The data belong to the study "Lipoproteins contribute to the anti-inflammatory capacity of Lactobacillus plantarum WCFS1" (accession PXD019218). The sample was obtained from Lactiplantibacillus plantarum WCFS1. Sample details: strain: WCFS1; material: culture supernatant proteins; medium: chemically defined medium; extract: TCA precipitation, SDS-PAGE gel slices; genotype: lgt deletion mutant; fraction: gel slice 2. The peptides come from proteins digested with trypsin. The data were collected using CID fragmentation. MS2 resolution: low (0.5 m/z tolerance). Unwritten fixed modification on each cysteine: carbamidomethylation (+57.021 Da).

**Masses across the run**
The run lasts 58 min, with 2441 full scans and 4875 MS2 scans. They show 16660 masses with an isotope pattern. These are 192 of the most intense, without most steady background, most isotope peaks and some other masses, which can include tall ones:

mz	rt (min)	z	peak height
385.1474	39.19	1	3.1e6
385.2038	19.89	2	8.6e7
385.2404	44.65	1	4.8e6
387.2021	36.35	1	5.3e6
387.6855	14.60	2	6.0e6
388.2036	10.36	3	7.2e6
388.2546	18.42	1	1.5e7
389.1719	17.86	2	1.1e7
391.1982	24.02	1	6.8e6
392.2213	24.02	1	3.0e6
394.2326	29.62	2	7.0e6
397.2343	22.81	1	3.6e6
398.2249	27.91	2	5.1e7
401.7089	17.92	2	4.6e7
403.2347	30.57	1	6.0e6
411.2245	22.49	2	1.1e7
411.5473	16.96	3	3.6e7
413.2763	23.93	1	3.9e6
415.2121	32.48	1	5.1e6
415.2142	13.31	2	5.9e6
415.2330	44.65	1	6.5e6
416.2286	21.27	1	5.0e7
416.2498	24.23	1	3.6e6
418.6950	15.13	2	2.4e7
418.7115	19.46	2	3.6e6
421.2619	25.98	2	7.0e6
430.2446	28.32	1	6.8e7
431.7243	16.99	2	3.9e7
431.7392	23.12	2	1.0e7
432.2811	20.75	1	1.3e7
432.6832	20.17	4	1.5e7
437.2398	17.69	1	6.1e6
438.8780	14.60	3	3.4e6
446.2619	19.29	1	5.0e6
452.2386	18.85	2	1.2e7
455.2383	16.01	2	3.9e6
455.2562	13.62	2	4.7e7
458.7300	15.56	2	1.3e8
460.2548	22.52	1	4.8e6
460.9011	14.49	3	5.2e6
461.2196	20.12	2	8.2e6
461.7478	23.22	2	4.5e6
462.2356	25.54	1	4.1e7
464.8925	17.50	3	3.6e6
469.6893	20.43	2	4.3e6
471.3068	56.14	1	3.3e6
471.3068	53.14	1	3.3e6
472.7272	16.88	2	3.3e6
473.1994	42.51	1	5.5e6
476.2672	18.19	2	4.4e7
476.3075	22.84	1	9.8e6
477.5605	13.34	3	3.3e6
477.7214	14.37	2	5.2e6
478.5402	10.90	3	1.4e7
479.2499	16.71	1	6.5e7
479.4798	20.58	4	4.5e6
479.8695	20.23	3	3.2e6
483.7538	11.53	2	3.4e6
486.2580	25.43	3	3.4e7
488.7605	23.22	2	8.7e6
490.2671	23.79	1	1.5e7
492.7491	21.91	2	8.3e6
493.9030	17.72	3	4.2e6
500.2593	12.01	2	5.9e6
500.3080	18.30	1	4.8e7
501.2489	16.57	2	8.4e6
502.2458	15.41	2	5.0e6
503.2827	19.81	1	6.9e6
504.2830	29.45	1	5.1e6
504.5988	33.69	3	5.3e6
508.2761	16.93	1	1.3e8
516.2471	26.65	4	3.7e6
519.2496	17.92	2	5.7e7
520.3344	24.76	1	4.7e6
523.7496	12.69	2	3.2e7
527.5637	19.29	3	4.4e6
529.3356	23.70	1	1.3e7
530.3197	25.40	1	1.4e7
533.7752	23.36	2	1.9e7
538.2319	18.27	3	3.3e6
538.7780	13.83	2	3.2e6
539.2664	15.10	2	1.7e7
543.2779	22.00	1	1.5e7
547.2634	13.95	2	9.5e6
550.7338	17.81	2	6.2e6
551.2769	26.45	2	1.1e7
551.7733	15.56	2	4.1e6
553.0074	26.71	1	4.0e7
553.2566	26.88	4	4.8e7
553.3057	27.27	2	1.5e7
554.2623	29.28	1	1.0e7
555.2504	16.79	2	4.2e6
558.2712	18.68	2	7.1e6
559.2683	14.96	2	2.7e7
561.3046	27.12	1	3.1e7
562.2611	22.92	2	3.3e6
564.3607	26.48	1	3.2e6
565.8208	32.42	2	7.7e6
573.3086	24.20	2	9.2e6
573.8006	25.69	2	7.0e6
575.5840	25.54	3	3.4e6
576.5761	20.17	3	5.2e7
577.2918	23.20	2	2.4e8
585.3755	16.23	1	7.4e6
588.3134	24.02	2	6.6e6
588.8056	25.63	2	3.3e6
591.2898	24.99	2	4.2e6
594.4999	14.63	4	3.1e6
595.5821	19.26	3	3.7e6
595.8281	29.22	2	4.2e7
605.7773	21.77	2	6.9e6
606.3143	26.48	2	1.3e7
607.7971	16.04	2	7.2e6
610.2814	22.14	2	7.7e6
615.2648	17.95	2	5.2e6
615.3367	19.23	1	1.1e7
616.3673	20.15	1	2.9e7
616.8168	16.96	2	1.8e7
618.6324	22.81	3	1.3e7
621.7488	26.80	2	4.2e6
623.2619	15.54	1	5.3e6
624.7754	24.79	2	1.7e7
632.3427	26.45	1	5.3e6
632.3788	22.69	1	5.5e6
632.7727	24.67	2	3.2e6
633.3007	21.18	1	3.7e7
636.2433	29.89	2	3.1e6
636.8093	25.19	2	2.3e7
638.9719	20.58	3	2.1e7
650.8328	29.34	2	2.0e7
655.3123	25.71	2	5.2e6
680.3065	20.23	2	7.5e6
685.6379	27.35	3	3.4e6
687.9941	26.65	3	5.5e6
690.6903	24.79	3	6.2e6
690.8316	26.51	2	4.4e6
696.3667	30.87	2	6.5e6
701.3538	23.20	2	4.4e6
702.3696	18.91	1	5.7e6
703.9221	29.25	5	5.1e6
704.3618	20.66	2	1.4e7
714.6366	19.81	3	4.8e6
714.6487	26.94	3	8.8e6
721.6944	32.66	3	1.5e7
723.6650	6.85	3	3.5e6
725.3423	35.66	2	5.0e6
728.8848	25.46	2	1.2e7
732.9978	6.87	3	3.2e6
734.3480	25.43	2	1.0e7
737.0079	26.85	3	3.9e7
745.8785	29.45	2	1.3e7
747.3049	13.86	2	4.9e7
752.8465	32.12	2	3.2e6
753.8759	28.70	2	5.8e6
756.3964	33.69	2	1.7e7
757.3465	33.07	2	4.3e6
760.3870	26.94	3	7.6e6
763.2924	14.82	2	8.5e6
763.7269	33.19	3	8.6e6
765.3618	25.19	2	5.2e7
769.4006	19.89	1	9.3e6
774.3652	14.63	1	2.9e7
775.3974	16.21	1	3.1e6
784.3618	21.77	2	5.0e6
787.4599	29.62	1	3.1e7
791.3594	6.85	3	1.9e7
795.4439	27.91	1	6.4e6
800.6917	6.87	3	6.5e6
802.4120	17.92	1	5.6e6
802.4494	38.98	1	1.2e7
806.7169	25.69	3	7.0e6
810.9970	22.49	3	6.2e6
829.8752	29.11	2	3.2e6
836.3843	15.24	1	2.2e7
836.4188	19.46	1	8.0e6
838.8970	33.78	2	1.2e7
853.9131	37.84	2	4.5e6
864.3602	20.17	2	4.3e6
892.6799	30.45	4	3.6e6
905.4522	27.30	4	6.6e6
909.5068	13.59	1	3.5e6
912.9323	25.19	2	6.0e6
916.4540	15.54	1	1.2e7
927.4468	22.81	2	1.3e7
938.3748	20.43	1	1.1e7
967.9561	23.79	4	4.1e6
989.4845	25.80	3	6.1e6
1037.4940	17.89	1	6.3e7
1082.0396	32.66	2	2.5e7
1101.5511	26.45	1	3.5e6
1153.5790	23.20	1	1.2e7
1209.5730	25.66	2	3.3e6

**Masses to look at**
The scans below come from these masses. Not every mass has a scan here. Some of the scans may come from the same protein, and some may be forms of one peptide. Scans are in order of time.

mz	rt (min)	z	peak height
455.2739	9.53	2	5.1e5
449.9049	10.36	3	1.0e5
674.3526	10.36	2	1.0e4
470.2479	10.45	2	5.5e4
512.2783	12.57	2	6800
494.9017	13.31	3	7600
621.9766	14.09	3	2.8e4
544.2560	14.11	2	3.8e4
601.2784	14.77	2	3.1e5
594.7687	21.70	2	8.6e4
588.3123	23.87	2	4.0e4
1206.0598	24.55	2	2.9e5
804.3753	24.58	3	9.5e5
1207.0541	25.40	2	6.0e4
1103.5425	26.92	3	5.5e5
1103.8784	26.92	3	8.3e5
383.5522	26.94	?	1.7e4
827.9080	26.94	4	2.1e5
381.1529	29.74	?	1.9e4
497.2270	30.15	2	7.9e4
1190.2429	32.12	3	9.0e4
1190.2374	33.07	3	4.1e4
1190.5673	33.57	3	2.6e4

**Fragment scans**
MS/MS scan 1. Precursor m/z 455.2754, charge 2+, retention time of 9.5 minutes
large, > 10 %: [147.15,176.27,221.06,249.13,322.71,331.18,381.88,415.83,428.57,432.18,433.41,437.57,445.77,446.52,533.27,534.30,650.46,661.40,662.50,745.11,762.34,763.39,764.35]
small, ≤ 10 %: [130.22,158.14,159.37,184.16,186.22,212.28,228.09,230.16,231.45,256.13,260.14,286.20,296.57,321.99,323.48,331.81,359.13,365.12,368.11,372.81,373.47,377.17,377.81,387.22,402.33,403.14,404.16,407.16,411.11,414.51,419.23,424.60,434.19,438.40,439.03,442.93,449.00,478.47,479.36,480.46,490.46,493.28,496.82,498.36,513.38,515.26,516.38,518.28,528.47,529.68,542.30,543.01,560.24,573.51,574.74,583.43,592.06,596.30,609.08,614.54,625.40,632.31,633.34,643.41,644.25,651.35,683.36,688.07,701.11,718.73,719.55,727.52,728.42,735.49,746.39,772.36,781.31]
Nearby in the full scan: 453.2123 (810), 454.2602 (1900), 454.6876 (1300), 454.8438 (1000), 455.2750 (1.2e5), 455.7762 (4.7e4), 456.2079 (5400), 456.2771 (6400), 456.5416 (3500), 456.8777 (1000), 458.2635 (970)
Fragment matches: 147.15 y1; 221.06 a2; 249.13 b2; 260.14 y2; 331.18 y3; 359.13 b3-H2O; 377.17 b3; 381.88 y7 2+; 432.18 y4; 446.52 precursor-H2O 2+; 515.26 y5-H2O; 516.38 y5-H2O 13C; 533.27 y5; 534.30 y5 13C; 632.31 b6-H2O; 643.41 y6-H2O; 644.25 y6-H2O 13C; 650.46 b6; 651.35 b6 13C; 661.40 y6; 662.50 y6 13C; 746.39 b7-NH3; 762.34 y7; 763.39 b7; 764.35 b7 13C
Assignment: FTKTTAIK
Posterior probability: 98%
Source protein: Cell wall hydrolase/muramidase (acm2, F9URD9)

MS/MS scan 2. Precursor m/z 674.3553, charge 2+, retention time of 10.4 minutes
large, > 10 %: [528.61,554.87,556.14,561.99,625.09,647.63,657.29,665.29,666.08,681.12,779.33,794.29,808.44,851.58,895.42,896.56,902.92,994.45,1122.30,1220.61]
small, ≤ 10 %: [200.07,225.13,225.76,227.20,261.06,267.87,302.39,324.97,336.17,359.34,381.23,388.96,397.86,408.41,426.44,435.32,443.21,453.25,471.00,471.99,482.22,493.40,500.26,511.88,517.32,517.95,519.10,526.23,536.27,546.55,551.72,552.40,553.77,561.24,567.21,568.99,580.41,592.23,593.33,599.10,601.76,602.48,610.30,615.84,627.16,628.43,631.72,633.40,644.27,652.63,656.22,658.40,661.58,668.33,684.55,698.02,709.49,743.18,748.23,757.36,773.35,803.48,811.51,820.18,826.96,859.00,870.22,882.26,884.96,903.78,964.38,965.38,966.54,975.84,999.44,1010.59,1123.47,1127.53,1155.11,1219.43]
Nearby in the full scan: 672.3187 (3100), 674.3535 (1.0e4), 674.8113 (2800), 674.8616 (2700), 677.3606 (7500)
Fragment matches: 336.17 b3-H2O; 435.32 b4-H2O; 453.25 b4; 482.22 y4; 526.23 a5; 536.27 b5-H2O; 561.99 y10 2+; 633.40 b6-H2O; 665.29 precursor-H2O 2+; 666.08 precursor-NH3 2+; 779.33 b7; 794.29 y7; 895.42 y8; 896.56 y8 13C; 994.45 y9; 1010.59 b10; 1122.30 y10; 1123.47 y10 13C; 1219.43 y11
Assignment: KPQVTPQSGSYR
Posterior probability: 99%
Source protein: Cell wall hydrolase/muramidase (acm2, F9URD9)

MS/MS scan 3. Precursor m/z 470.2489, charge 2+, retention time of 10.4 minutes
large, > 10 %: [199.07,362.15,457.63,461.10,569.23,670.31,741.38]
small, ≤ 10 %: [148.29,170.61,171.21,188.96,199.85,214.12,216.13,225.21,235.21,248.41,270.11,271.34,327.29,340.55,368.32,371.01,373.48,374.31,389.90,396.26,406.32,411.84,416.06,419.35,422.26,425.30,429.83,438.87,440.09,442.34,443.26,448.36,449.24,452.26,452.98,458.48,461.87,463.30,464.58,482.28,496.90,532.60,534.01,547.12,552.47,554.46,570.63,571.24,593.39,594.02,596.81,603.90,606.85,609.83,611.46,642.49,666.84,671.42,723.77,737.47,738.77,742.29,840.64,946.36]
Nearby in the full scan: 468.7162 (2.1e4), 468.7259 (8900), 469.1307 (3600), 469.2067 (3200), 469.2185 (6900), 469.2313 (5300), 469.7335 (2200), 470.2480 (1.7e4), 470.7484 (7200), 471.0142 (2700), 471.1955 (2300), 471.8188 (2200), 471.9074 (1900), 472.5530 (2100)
Fragment matches: 171.21 a2; 199.07 b2; 270.11 b3; 362.15 y7-H2O 2+; 425.30 y3; 440.09 b5-H2O; 461.10 precursor-H2O 2+; 482.28 y4; 569.23 y5; 670.31 y6; 671.42 y6 13C; 741.38 y7; 742.29 y7 13C
Assignment: VVATSGSYR
Posterior probability: 99%
Source protein: Cell wall hydrolase/muramidase (acm2, F9URD9)

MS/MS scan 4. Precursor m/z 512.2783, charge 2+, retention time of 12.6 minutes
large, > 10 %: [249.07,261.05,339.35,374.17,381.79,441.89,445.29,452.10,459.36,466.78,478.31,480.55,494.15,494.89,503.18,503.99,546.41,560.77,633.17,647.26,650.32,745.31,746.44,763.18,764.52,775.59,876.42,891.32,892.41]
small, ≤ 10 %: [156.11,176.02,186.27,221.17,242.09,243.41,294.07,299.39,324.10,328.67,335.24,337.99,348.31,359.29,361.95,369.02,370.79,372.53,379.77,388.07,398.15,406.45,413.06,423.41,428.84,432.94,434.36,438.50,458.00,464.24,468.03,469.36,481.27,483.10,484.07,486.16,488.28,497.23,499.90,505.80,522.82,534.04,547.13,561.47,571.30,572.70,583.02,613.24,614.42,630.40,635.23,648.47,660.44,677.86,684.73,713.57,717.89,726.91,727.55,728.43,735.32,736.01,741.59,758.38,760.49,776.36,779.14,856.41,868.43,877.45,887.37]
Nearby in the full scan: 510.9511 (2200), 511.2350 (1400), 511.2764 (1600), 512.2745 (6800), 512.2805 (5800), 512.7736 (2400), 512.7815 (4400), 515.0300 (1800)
Fragment matches: 221.17 a2; 249.07 b2; 261.05 y2; 374.17 y3; 445.29 y4; 478.31 b4; 503.18 precursor-H2O 2+; 546.41 y5; 633.17 b6-NH3; 647.26 y6; 650.32 b6; 745.31 b7-H2O; 746.44 b7-H2O 13C; 758.38 y7-NH3; 763.18 b7; 775.59 y7; 876.42 y8; 877.45 y8 13C; 891.32 b8; 892.41 b8 13C
Assignment: FTQTTAIKN
Posterior probability: 99%
Source protein: Cell wall hydrolase/muramidase (acm2, F9URD9)

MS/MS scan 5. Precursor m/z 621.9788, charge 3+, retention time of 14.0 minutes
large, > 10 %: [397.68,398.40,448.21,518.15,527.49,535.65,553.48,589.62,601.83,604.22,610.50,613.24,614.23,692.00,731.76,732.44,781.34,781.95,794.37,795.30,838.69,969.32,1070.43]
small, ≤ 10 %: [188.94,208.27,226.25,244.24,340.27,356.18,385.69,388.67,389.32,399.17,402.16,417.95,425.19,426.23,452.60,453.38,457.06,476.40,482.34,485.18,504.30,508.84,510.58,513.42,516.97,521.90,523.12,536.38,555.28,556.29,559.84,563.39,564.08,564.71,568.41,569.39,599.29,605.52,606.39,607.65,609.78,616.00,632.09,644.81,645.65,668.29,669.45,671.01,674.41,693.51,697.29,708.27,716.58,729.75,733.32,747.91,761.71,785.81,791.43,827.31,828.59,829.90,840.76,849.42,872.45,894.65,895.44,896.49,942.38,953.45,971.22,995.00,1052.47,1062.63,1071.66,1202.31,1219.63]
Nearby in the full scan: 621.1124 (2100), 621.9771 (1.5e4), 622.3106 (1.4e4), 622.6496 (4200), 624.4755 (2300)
Compared with scan 2, this peptide measures about 516.22 Da heavier. The peaks in common include that scan's y7 and y11. Shifted by that mass: that scan's b4 to 969.32 (b9 here).
Fragment matches: 188.94 b2; 397.68 y7 2+; 402.16 b4; 425.19 y3; 448.21 y8 2+; 485.18 b9 2+; 535.65 b10 2+; 610.50 y11 2+; 616.00 precursor-H2O 3+; 674.41 y12 2+; 692.00 b13 2+; 697.29 y6; 731.76 y13 2+; 781.34 y14 2+; 794.37 y7; 795.30 y7 13C; 838.69 y15 2+; 969.32 b9; 1052.47 b10-H2O; 1070.43 b10; 1219.63 y11
Assignment: STNVDKPQVTPQSGSYR
Posterior probability: 99%
Source protein: Cell wall hydrolase/muramidase (acm2, F9URD9)

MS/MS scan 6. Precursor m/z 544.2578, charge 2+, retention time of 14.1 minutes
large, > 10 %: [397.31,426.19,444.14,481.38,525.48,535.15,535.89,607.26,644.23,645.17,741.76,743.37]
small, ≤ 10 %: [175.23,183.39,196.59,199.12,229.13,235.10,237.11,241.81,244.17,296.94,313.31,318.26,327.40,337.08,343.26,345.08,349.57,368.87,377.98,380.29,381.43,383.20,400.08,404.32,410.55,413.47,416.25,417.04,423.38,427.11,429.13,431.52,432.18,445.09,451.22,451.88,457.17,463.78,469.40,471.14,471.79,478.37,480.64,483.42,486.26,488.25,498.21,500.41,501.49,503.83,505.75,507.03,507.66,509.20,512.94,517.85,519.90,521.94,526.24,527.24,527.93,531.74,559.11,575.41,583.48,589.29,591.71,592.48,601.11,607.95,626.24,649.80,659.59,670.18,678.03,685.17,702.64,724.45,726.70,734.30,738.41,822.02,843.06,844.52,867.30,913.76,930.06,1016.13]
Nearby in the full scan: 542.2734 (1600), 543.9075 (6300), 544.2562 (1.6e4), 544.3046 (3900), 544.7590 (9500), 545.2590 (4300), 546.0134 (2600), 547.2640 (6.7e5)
Fragment matches: 244.17 b3; 318.26 y3; 345.08 b4; 426.19 b5-H2O; 427.11 b5-H2O 13C; 444.14 b5; 445.09 b5 13C; 481.38 y4; 535.15 precursor-H2O 2+; 589.29 b6-H2O; 607.26 b6; 644.23 y5; 645.17 y5 13C; 743.37 y6; 844.52 y7; 867.30 b8-NH3
Assignment: AGDTVYYNGK
Posterior probability: 99%
Source protein: Cell wall hydrolase/muramidase (acm2, F9URD9)

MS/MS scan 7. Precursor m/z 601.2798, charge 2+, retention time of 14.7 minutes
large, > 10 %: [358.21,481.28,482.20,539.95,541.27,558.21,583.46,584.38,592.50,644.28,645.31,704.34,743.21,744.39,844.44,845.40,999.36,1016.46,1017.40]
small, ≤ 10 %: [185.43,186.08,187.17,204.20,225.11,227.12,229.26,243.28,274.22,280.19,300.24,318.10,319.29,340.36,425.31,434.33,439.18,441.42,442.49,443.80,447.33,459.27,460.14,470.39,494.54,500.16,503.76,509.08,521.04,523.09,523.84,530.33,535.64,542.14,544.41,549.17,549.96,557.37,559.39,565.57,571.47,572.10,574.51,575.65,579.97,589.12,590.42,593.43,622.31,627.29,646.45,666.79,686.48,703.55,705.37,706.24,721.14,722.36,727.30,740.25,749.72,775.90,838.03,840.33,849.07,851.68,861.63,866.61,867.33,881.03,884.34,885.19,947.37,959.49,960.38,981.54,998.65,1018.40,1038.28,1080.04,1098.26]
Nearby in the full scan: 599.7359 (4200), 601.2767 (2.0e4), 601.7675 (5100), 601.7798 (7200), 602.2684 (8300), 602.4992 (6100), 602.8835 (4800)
Against scan 6, the neutral mass is about 114.04 Da heavier. Shared peaks include that scan's y3, y4, y5 and y7. Shifted by that mass: scan 6's b3 to 358.21 (b4 here), b4 to 459.27 (b5 here), b5 to 558.21 (b6 here).
Fragment matches: 204.20 y2; 318.10 y3; 358.21 b4; 459.27 b5; 460.14 b5 13C; 481.28 y4; 541.27 b6-NH3; 542.14 b6-NH3 13C; 544.41 y10 2+; 558.21 b6; 559.39 b6 13C; 592.50 precursor-H2O 2+; 627.29 y5-NH3; 644.28 y5; 704.34 b7-NH3; 705.37 b7-NH3 13C; 844.44 y7; 867.33 b8-NH3; 884.34 b8; 885.19 b8 13C; 959.49 y8; 999.36 y9-NH3; 1016.46 y9; 1017.40 y9 13C
Assignment: NAGDTVYYNGK
Posterior probability: 99%
Source protein: Cell wall hydrolase/muramidase (acm2, F9URD9)

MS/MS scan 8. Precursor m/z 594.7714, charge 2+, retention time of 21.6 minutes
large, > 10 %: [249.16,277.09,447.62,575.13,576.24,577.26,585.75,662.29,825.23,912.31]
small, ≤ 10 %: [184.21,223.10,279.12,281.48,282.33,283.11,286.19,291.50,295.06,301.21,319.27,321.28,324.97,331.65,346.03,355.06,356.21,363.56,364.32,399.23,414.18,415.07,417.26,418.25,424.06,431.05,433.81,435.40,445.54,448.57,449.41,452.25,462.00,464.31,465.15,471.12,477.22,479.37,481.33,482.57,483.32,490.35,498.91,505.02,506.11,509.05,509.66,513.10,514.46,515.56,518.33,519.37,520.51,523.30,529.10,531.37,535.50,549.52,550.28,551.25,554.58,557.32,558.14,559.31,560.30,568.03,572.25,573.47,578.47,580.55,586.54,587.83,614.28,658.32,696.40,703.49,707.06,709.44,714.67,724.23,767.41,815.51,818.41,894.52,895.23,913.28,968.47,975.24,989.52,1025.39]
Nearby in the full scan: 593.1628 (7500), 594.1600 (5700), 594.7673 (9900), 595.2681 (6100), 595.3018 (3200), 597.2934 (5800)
Fragment matches: 249.16 a2; 277.09 b2; 319.27 y2; 364.32 b3; 447.62 y8-H2O 2+; 509.05 b4-H2O; 518.33 y4; 558.14 y5-NH3; 575.13 y5; 585.75 precursor-H2O 2+; 662.29 y6; 825.23 y7; 912.31 y8; 913.28 y8 13C; 1025.39 y9
Assignment: YLSYSGAQHY
Posterior probability: 99%
Source protein: Cell wall hydrolase/muramidase (acm2, F9URD9)

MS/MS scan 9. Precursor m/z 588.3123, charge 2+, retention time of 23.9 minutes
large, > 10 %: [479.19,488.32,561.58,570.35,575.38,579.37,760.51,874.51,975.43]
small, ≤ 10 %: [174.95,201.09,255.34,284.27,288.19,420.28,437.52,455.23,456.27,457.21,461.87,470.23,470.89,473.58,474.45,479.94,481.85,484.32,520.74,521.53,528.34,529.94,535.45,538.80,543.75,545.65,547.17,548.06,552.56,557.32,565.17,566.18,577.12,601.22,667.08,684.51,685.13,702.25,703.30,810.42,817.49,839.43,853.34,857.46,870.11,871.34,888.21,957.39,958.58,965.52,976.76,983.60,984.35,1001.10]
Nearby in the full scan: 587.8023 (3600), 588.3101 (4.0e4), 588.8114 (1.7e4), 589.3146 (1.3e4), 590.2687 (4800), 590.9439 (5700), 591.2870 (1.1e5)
Fragment matches: 174.95 y1; 201.09 b2; 288.19 y2; 474.45 y3; 479.19 y8-H2O 2+; 488.32 y8 2+; 538.80 y9 2+; 557.32 y4-H2O; 575.38 y4; 579.37 precursor-H2O 2+; 702.25 b7; 703.30 y5; 760.51 y6; 874.51 y7; 958.58 y8-NH3; 975.43 y8; 983.60 b9-H2O
Assignment: VTTNGQTWLR
Posterior probability: 99%
Source protein: Cell wall hydrolase/muramidase (acm2, F9URD9)

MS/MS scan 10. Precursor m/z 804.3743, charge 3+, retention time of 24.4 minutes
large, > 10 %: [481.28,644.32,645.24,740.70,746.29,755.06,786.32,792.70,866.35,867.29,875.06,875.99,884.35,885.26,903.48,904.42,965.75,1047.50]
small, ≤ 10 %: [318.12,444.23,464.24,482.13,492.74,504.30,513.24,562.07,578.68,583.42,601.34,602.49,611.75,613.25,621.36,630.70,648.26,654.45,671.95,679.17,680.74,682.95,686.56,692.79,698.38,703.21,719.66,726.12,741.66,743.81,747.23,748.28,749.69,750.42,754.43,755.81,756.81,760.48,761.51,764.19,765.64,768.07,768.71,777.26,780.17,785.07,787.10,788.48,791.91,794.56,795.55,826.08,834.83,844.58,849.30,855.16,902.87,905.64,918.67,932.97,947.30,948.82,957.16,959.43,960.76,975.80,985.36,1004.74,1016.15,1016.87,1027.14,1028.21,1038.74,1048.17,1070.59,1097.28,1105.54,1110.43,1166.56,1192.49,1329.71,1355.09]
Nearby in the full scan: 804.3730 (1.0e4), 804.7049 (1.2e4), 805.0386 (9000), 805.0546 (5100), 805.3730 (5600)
Compared with scan 7, the neutral mass is about 1209.56 Da heavier. The peaks in common include scan 7's y3, y4, y5, y7 and y8.
Fragment matches: 318.12 y3; 444.23 b5; 481.28 y4; 482.13 y4 13C; 644.32 y5; 682.95 y12 2+; 698.38 b15 2+; 703.21 b8; 746.29 y14-H2O 2+ or y14-NH3 2+; 755.06 y14 2+; 786.32 b9-H2O; 844.58 y7; 855.16 y16 2+; 884.35 b19 2+; 903.48 b10; 904.42 b10 13C; 959.43 y8; 965.75 b20 2+; 1047.50 b12 or b21 2+
Assignment: SSPATSATTVGSYNAGDTVYYNGK
Posterior probability: 99%
Source protein: Cell wall hydrolase/muramidase (acm2, F9URD9)

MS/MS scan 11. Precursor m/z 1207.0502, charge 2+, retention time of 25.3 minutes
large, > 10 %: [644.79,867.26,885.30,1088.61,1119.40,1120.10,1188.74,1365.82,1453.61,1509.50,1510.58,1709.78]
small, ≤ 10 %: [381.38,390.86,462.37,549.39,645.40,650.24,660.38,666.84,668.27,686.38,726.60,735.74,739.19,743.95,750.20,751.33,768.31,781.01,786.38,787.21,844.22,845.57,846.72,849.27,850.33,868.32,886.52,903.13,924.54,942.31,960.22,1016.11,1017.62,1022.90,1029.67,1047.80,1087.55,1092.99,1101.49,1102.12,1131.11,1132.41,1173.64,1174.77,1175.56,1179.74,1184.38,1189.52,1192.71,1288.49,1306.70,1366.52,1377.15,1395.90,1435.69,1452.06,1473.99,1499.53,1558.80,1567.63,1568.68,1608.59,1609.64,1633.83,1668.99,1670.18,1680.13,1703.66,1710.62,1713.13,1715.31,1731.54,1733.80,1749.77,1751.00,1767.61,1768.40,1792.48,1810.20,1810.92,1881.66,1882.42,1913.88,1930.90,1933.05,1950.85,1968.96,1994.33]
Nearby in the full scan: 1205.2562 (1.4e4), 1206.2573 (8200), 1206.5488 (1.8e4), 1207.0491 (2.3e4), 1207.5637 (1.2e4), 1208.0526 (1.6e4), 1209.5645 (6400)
Fragment matches: 645.40 y5; 786.38 b9-H2O; 885.30 b10-H2O; 1088.61 y10; 1119.40 y22 2+; 1184.38 y11-H2O; 1365.82 y12; 1509.50 y14; 1510.58 y14 13C; 1567.63 b17; 1608.59 y15; 1609.64 y15 13C; 1709.78 y16; 1710.62 y16 13C; 1749.77 b19-H2O; 1767.61 b19; 1810.92 y17; 1881.66 y18; 1913.88 b20-NH3; 1930.90 b20; 1950.85 y19-H2O; 1968.96 y19
Assignment: SSPATSATTVGSYNAGDTVYYN[+0.9840]GK with an M+1 precursor
Posterior probability: 90%
Source protein: Cell wall hydrolase/muramidase (acm2, F9URD9)

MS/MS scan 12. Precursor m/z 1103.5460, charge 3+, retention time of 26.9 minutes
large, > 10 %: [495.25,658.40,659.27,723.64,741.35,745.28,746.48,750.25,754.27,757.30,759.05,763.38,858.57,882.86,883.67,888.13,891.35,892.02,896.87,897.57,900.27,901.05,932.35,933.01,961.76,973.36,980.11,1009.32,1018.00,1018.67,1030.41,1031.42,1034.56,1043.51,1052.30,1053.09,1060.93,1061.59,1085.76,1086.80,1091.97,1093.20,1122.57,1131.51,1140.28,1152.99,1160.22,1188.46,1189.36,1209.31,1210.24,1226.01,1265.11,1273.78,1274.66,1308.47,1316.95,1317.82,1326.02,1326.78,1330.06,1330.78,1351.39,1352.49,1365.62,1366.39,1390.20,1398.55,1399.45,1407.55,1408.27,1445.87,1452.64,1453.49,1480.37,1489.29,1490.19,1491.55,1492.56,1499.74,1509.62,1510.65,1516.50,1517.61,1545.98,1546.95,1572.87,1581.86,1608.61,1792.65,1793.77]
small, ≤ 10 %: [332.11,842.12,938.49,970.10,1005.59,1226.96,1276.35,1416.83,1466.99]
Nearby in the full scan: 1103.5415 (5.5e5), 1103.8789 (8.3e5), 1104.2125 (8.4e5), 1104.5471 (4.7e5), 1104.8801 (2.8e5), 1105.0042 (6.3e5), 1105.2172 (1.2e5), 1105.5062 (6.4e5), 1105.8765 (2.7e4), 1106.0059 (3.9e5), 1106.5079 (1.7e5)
Fragment matches: 332.11 y3; 495.25 y4; 658.40 y5; 659.27 y5 13C; 723.64 b14 2+; 745.28 b7-H2O; 757.30 y6; 759.05 b15 2+; 763.38 b7; 891.35 b8; 896.87 y17 2+; 900.27 b18 2+; 932.35 y18 2+; 973.36 y8; 1005.59 b9; 1018.00 y20 2+; 1030.41 y9; 1031.42 y9 13C; 1060.93 b21 2+; 1140.28 b23 2+; 1152.99 y23 2+; 1188.46 y11; 1189.36 y11 13C; 1226.01 b25 2+; 1273.78 y25 2+; 1326.02 b27 2+; 1330.06 y26 2+; 1351.39 y12; 1352.49 y12 13C; 1365.62 y27 2+; 1452.64 y13; 1453.49 y13 13C; 1466.99 y29 2+; 1480.37 b29-H2O 2+; 1489.29 b29 2+; 1491.55 y14-H2O; 1492.56 y14-H2O 13C; 1499.74 b15-NH3; 1509.62 y14; 1510.65 y14 13C; 1516.50 b15; 1517.61 b15 13C; 1581.86 b31 2+; 1608.61 y15; 1792.65 y17; 1793.77 y17 13C
Assignment: FTQTTAIKNTPAGNAPSVGTYSAGDTVYYNAK
Posterior probability: 99%
Source protein: Cell wall hydrolase/muramidase (acm2, F9URD9)

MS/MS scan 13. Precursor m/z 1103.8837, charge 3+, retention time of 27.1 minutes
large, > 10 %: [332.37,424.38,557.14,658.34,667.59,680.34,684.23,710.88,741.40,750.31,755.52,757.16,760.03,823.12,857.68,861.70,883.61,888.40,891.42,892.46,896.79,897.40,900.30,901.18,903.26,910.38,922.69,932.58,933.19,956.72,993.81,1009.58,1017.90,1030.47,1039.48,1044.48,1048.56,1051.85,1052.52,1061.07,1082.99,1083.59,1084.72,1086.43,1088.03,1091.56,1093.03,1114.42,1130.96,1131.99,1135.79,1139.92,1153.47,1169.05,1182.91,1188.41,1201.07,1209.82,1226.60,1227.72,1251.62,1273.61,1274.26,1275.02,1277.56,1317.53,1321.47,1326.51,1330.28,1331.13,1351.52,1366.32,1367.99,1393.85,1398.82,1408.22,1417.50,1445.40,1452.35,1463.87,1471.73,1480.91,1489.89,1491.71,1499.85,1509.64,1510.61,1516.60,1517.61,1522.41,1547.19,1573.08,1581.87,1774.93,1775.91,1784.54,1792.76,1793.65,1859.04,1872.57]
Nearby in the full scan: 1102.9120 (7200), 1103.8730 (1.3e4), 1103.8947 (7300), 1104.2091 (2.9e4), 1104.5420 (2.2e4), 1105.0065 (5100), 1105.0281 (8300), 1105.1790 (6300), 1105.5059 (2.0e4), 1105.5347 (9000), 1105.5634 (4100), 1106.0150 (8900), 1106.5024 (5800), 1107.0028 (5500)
Fragment matches: 332.37 y3; 658.34 y5; 755.52 y14 2+; 757.16 y6; 891.42 b8; 892.46 b8 13C; 897.40 y17 2+; 900.30 b18 2+; 932.58 y18 2+; 1017.90 y20 2+; 1030.47 y9; 1061.07 b21 2+; 1130.96 b23-H2O 2+; 1139.92 b23 2+; 1169.05 b24 2+; 1188.41 y11; 1209.82 y24 2+; 1273.61 y25 2+; 1326.51 b27 2+; 1330.28 y26 2+; 1351.52 y12; 1398.82 b28-H2O 2+; 1509.64 y14; 1510.61 y14 13C; 1516.60 b15; 1581.87 b31 2+; 1792.76 y17; 1793.65 y17 13C
Assignment: FTQTTAIKNTPAGNAPSVGTYSAGDTVYYNAK with an M+1 precursor
Posterior probability: 45%
Competing matches: FTQTTAIKN[+0.9840]TPAGNAPSVGTYSAGDTVYYNAK - 20%; FTQ[+0.9840]TTAIKNTPAGNAPSVGTYSAGDTVYYNAK - 10%; FTQTTAIKNTPAGN[+0.9840]APSVGTYSAGDTVYYNAK - 10%
Source protein: Cell wall hydrolase/muramidase (acm2, F9URD9), if the peptide is right

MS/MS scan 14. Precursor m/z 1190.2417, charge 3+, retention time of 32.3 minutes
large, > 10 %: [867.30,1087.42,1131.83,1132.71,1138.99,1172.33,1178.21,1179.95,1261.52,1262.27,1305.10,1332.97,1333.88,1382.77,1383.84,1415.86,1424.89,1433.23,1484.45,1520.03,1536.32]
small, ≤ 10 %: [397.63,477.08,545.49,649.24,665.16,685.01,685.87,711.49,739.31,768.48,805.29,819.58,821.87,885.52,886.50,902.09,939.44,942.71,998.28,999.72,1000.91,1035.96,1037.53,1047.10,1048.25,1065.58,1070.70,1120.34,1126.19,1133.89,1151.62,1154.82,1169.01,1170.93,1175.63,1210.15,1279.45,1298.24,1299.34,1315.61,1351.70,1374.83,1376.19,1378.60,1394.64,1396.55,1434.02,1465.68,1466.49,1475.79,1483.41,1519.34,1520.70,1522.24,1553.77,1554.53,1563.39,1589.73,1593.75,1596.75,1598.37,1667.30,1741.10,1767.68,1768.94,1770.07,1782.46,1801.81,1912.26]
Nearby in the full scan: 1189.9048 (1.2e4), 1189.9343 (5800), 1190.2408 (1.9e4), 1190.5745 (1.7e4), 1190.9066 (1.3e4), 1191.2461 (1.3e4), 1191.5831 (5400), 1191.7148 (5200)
Compared with scan 10, the neutral mass is about 1157.60 Da heavier. Moved by the same mass, divided by the ion's charge: scan 10's y3 to 1475.79 (y13 here), y5 to 1801.81 (y15 here), y12 2+ to 1261.52 (y22 2+ here), y14 2+ to 1333.88 (y24 2+ here).
Fragment matches: 885.52 b10-H2O; 886.50 b10-H2O 13C; 1087.42 y19 2+; 1175.63 y10; 1179.95 y21 2+; 1261.52 y22 2+; 1305.10 y23 2+; 1333.88 y24 2+; 1378.60 b15-NH3; 1424.89 b29-H2O 2+ or y26-H2O 2+; 1475.79 y13; 1484.45 y27 2+; 1520.03 y28 2+; 1563.39 y29 2+; 1767.68 b19; 1801.81 y15
Assignment: SSPATSATTVGSYNAGDTVYYN[+0.9840]GKVTTNGQTWLR
Posterior probability: 60%
Competing matches: SSPATSATTVGSYN[+0.9840]AGDTVYYNGKVTTNGQTWLR - 10%
The doubt is over which residue is modified.
Source protein: Cell wall hydrolase/muramidase (acm2, F9URD9), if the peptide is right

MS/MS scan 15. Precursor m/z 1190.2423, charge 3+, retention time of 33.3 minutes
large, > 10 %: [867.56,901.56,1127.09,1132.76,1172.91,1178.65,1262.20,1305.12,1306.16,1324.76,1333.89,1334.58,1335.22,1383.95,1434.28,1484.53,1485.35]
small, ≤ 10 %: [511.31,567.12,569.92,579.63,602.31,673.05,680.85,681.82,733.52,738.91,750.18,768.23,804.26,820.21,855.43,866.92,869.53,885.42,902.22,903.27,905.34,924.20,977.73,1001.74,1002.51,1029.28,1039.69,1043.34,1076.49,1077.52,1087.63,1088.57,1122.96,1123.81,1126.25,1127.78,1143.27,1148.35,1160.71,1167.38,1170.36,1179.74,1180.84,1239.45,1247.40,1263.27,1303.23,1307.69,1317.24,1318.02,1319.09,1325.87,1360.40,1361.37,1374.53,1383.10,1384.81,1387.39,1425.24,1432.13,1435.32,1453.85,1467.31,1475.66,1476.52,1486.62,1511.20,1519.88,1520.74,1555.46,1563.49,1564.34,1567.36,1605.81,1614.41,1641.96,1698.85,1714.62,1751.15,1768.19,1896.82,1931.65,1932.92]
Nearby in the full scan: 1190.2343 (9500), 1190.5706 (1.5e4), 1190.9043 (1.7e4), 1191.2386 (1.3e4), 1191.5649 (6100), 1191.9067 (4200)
Fragment matches: 602.31 b7; 804.26 b9; 820.21 y14 2+; 885.42 b10-H2O; 901.56 y15 2+; 1001.74 y17 2+; 1087.63 y19 2+; 1305.12 y23 2+; 1324.76 b14 or y24-H2O 2+; 1333.89 y24 2+; 1484.53 y27 2+; 1511.20 y28-NH3 2+ or y28-H2O 2+; 1519.88 y28 2+; 1563.49 y29 2+
Assignment: SSPATSATTVGSYNAGDTVYYN[+0.9840]GKVTTNGQTWLR
Posterior probability: 85%
Source protein: Cell wall hydrolase/muramidase (acm2, F9URD9)

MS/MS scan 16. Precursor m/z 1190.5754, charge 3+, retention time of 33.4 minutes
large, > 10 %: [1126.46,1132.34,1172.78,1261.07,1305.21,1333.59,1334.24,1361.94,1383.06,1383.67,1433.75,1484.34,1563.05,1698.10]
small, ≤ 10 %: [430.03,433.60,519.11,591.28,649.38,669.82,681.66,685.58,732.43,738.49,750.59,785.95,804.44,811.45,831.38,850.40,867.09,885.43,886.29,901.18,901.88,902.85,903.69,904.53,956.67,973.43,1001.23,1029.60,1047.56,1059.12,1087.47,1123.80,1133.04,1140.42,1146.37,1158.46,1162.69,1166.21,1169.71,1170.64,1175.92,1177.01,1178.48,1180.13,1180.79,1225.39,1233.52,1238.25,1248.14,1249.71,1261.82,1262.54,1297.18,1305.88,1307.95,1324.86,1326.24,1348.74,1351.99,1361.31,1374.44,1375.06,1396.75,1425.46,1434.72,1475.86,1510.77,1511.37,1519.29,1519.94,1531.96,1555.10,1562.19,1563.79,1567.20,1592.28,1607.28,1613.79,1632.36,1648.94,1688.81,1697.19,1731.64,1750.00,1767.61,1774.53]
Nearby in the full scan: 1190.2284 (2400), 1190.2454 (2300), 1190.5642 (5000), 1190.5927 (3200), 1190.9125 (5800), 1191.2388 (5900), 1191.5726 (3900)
Fragment matches: 804.44 b9; 885.43 b10-H2O; 886.29 b10-H2O 13C; 1132.34 y32 3+; 1133.04 b23 2+; 1180.13 y21 2+; 1261.82 y22 2+; 1305.21 y23 2+; 1324.86 y24-H2O 2+ or b14; 1333.59 y24 2+; 1361.94 y12; 1383.06 y25 2+; 1433.75 y26 2+ or b29 2+; 1484.34 y27 2+; 1519.94 y28 2+; 1563.05 y29 2+; 1613.79 y30 2+; 1698.10 y32 2+ or b33 2+
Assignment: SSPATSATTVGSYNAGDTVYYNGKVTTN[+0.9840]GQTWLR with an M+1 precursor
Posterior probability: 80%
Competing matches: SSPATSATTVGSYNAGDTVYYN[+0.9840]GKVTTNGQTWLR with an M+1 precursor - 10%
Source protein: Cell wall hydrolase/muramidase (acm2, F9URD9)

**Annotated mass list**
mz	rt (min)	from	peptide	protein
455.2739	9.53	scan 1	FTKTTAIK	acm2
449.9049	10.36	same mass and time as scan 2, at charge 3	KPQVTPQSGSYR	acm2
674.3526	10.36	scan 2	KPQVTPQSGSYR	acm2
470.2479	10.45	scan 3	VVATSGSYR	acm2
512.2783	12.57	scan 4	FTQTTAIKN	acm2
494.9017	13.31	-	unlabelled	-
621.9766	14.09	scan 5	STNVDKPQVTPQSGSYR	acm2
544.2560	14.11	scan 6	AGDTVYYNGK	acm2
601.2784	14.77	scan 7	NAGDTVYYNGK	acm2
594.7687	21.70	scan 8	YLSYSGAQHY	acm2
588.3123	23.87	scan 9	VTTNGQTWLR	acm2
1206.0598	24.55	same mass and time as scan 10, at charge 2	SSPATSATTVGSYNAGDTVYYNGK	acm2
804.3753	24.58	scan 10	SSPATSATTVGSYNAGDTVYYNGK	acm2
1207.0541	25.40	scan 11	SSPATSATTVGSYNAGDTVYYN[+0.9840]GK with an M+1 precursor	acm2
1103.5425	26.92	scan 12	FTQTTAIKNTPAGNAPSVGTYSAGDTVYYNAK	acm2
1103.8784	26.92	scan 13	FTQTTAIKNTPAGNAPSVGTYSAGDTVYYNAK with an M+1 precursor (only a guess)	acm2, if the peptide is right
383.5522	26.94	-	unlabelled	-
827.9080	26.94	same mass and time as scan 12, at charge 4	FTQTTAIKNTPAGNAPSVGTYSAGDTVYYNAK	acm2
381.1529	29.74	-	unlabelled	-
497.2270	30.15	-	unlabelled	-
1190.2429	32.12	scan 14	SSPATSATTVGSYNAGDTVYYN[+0.9840]GKVTTNGQTWLR (uncertain)	acm2, if the peptide is right
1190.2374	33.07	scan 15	SSPATSATTVGSYNAGDTVYYN[+0.9840]GKVTTNGQTWLR	acm2
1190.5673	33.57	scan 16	SSPATSATTVGSYNAGDTVYYNGKVTTN[+0.9840]GQTWLR with an M+1 precursor (uncertain)	acm2

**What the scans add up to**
- Scans 1, 2, 3, 4, 5, 6, 7, 8, 9, 10, 11, 12, 15 and 16: 12 peptides of Cell wall hydrolase/muramidase (acm2, F9URD9). These scans cover residues 540-549, 565-615 and 634-682 of its 785 residues. Scans 13 and 14 may belong here too.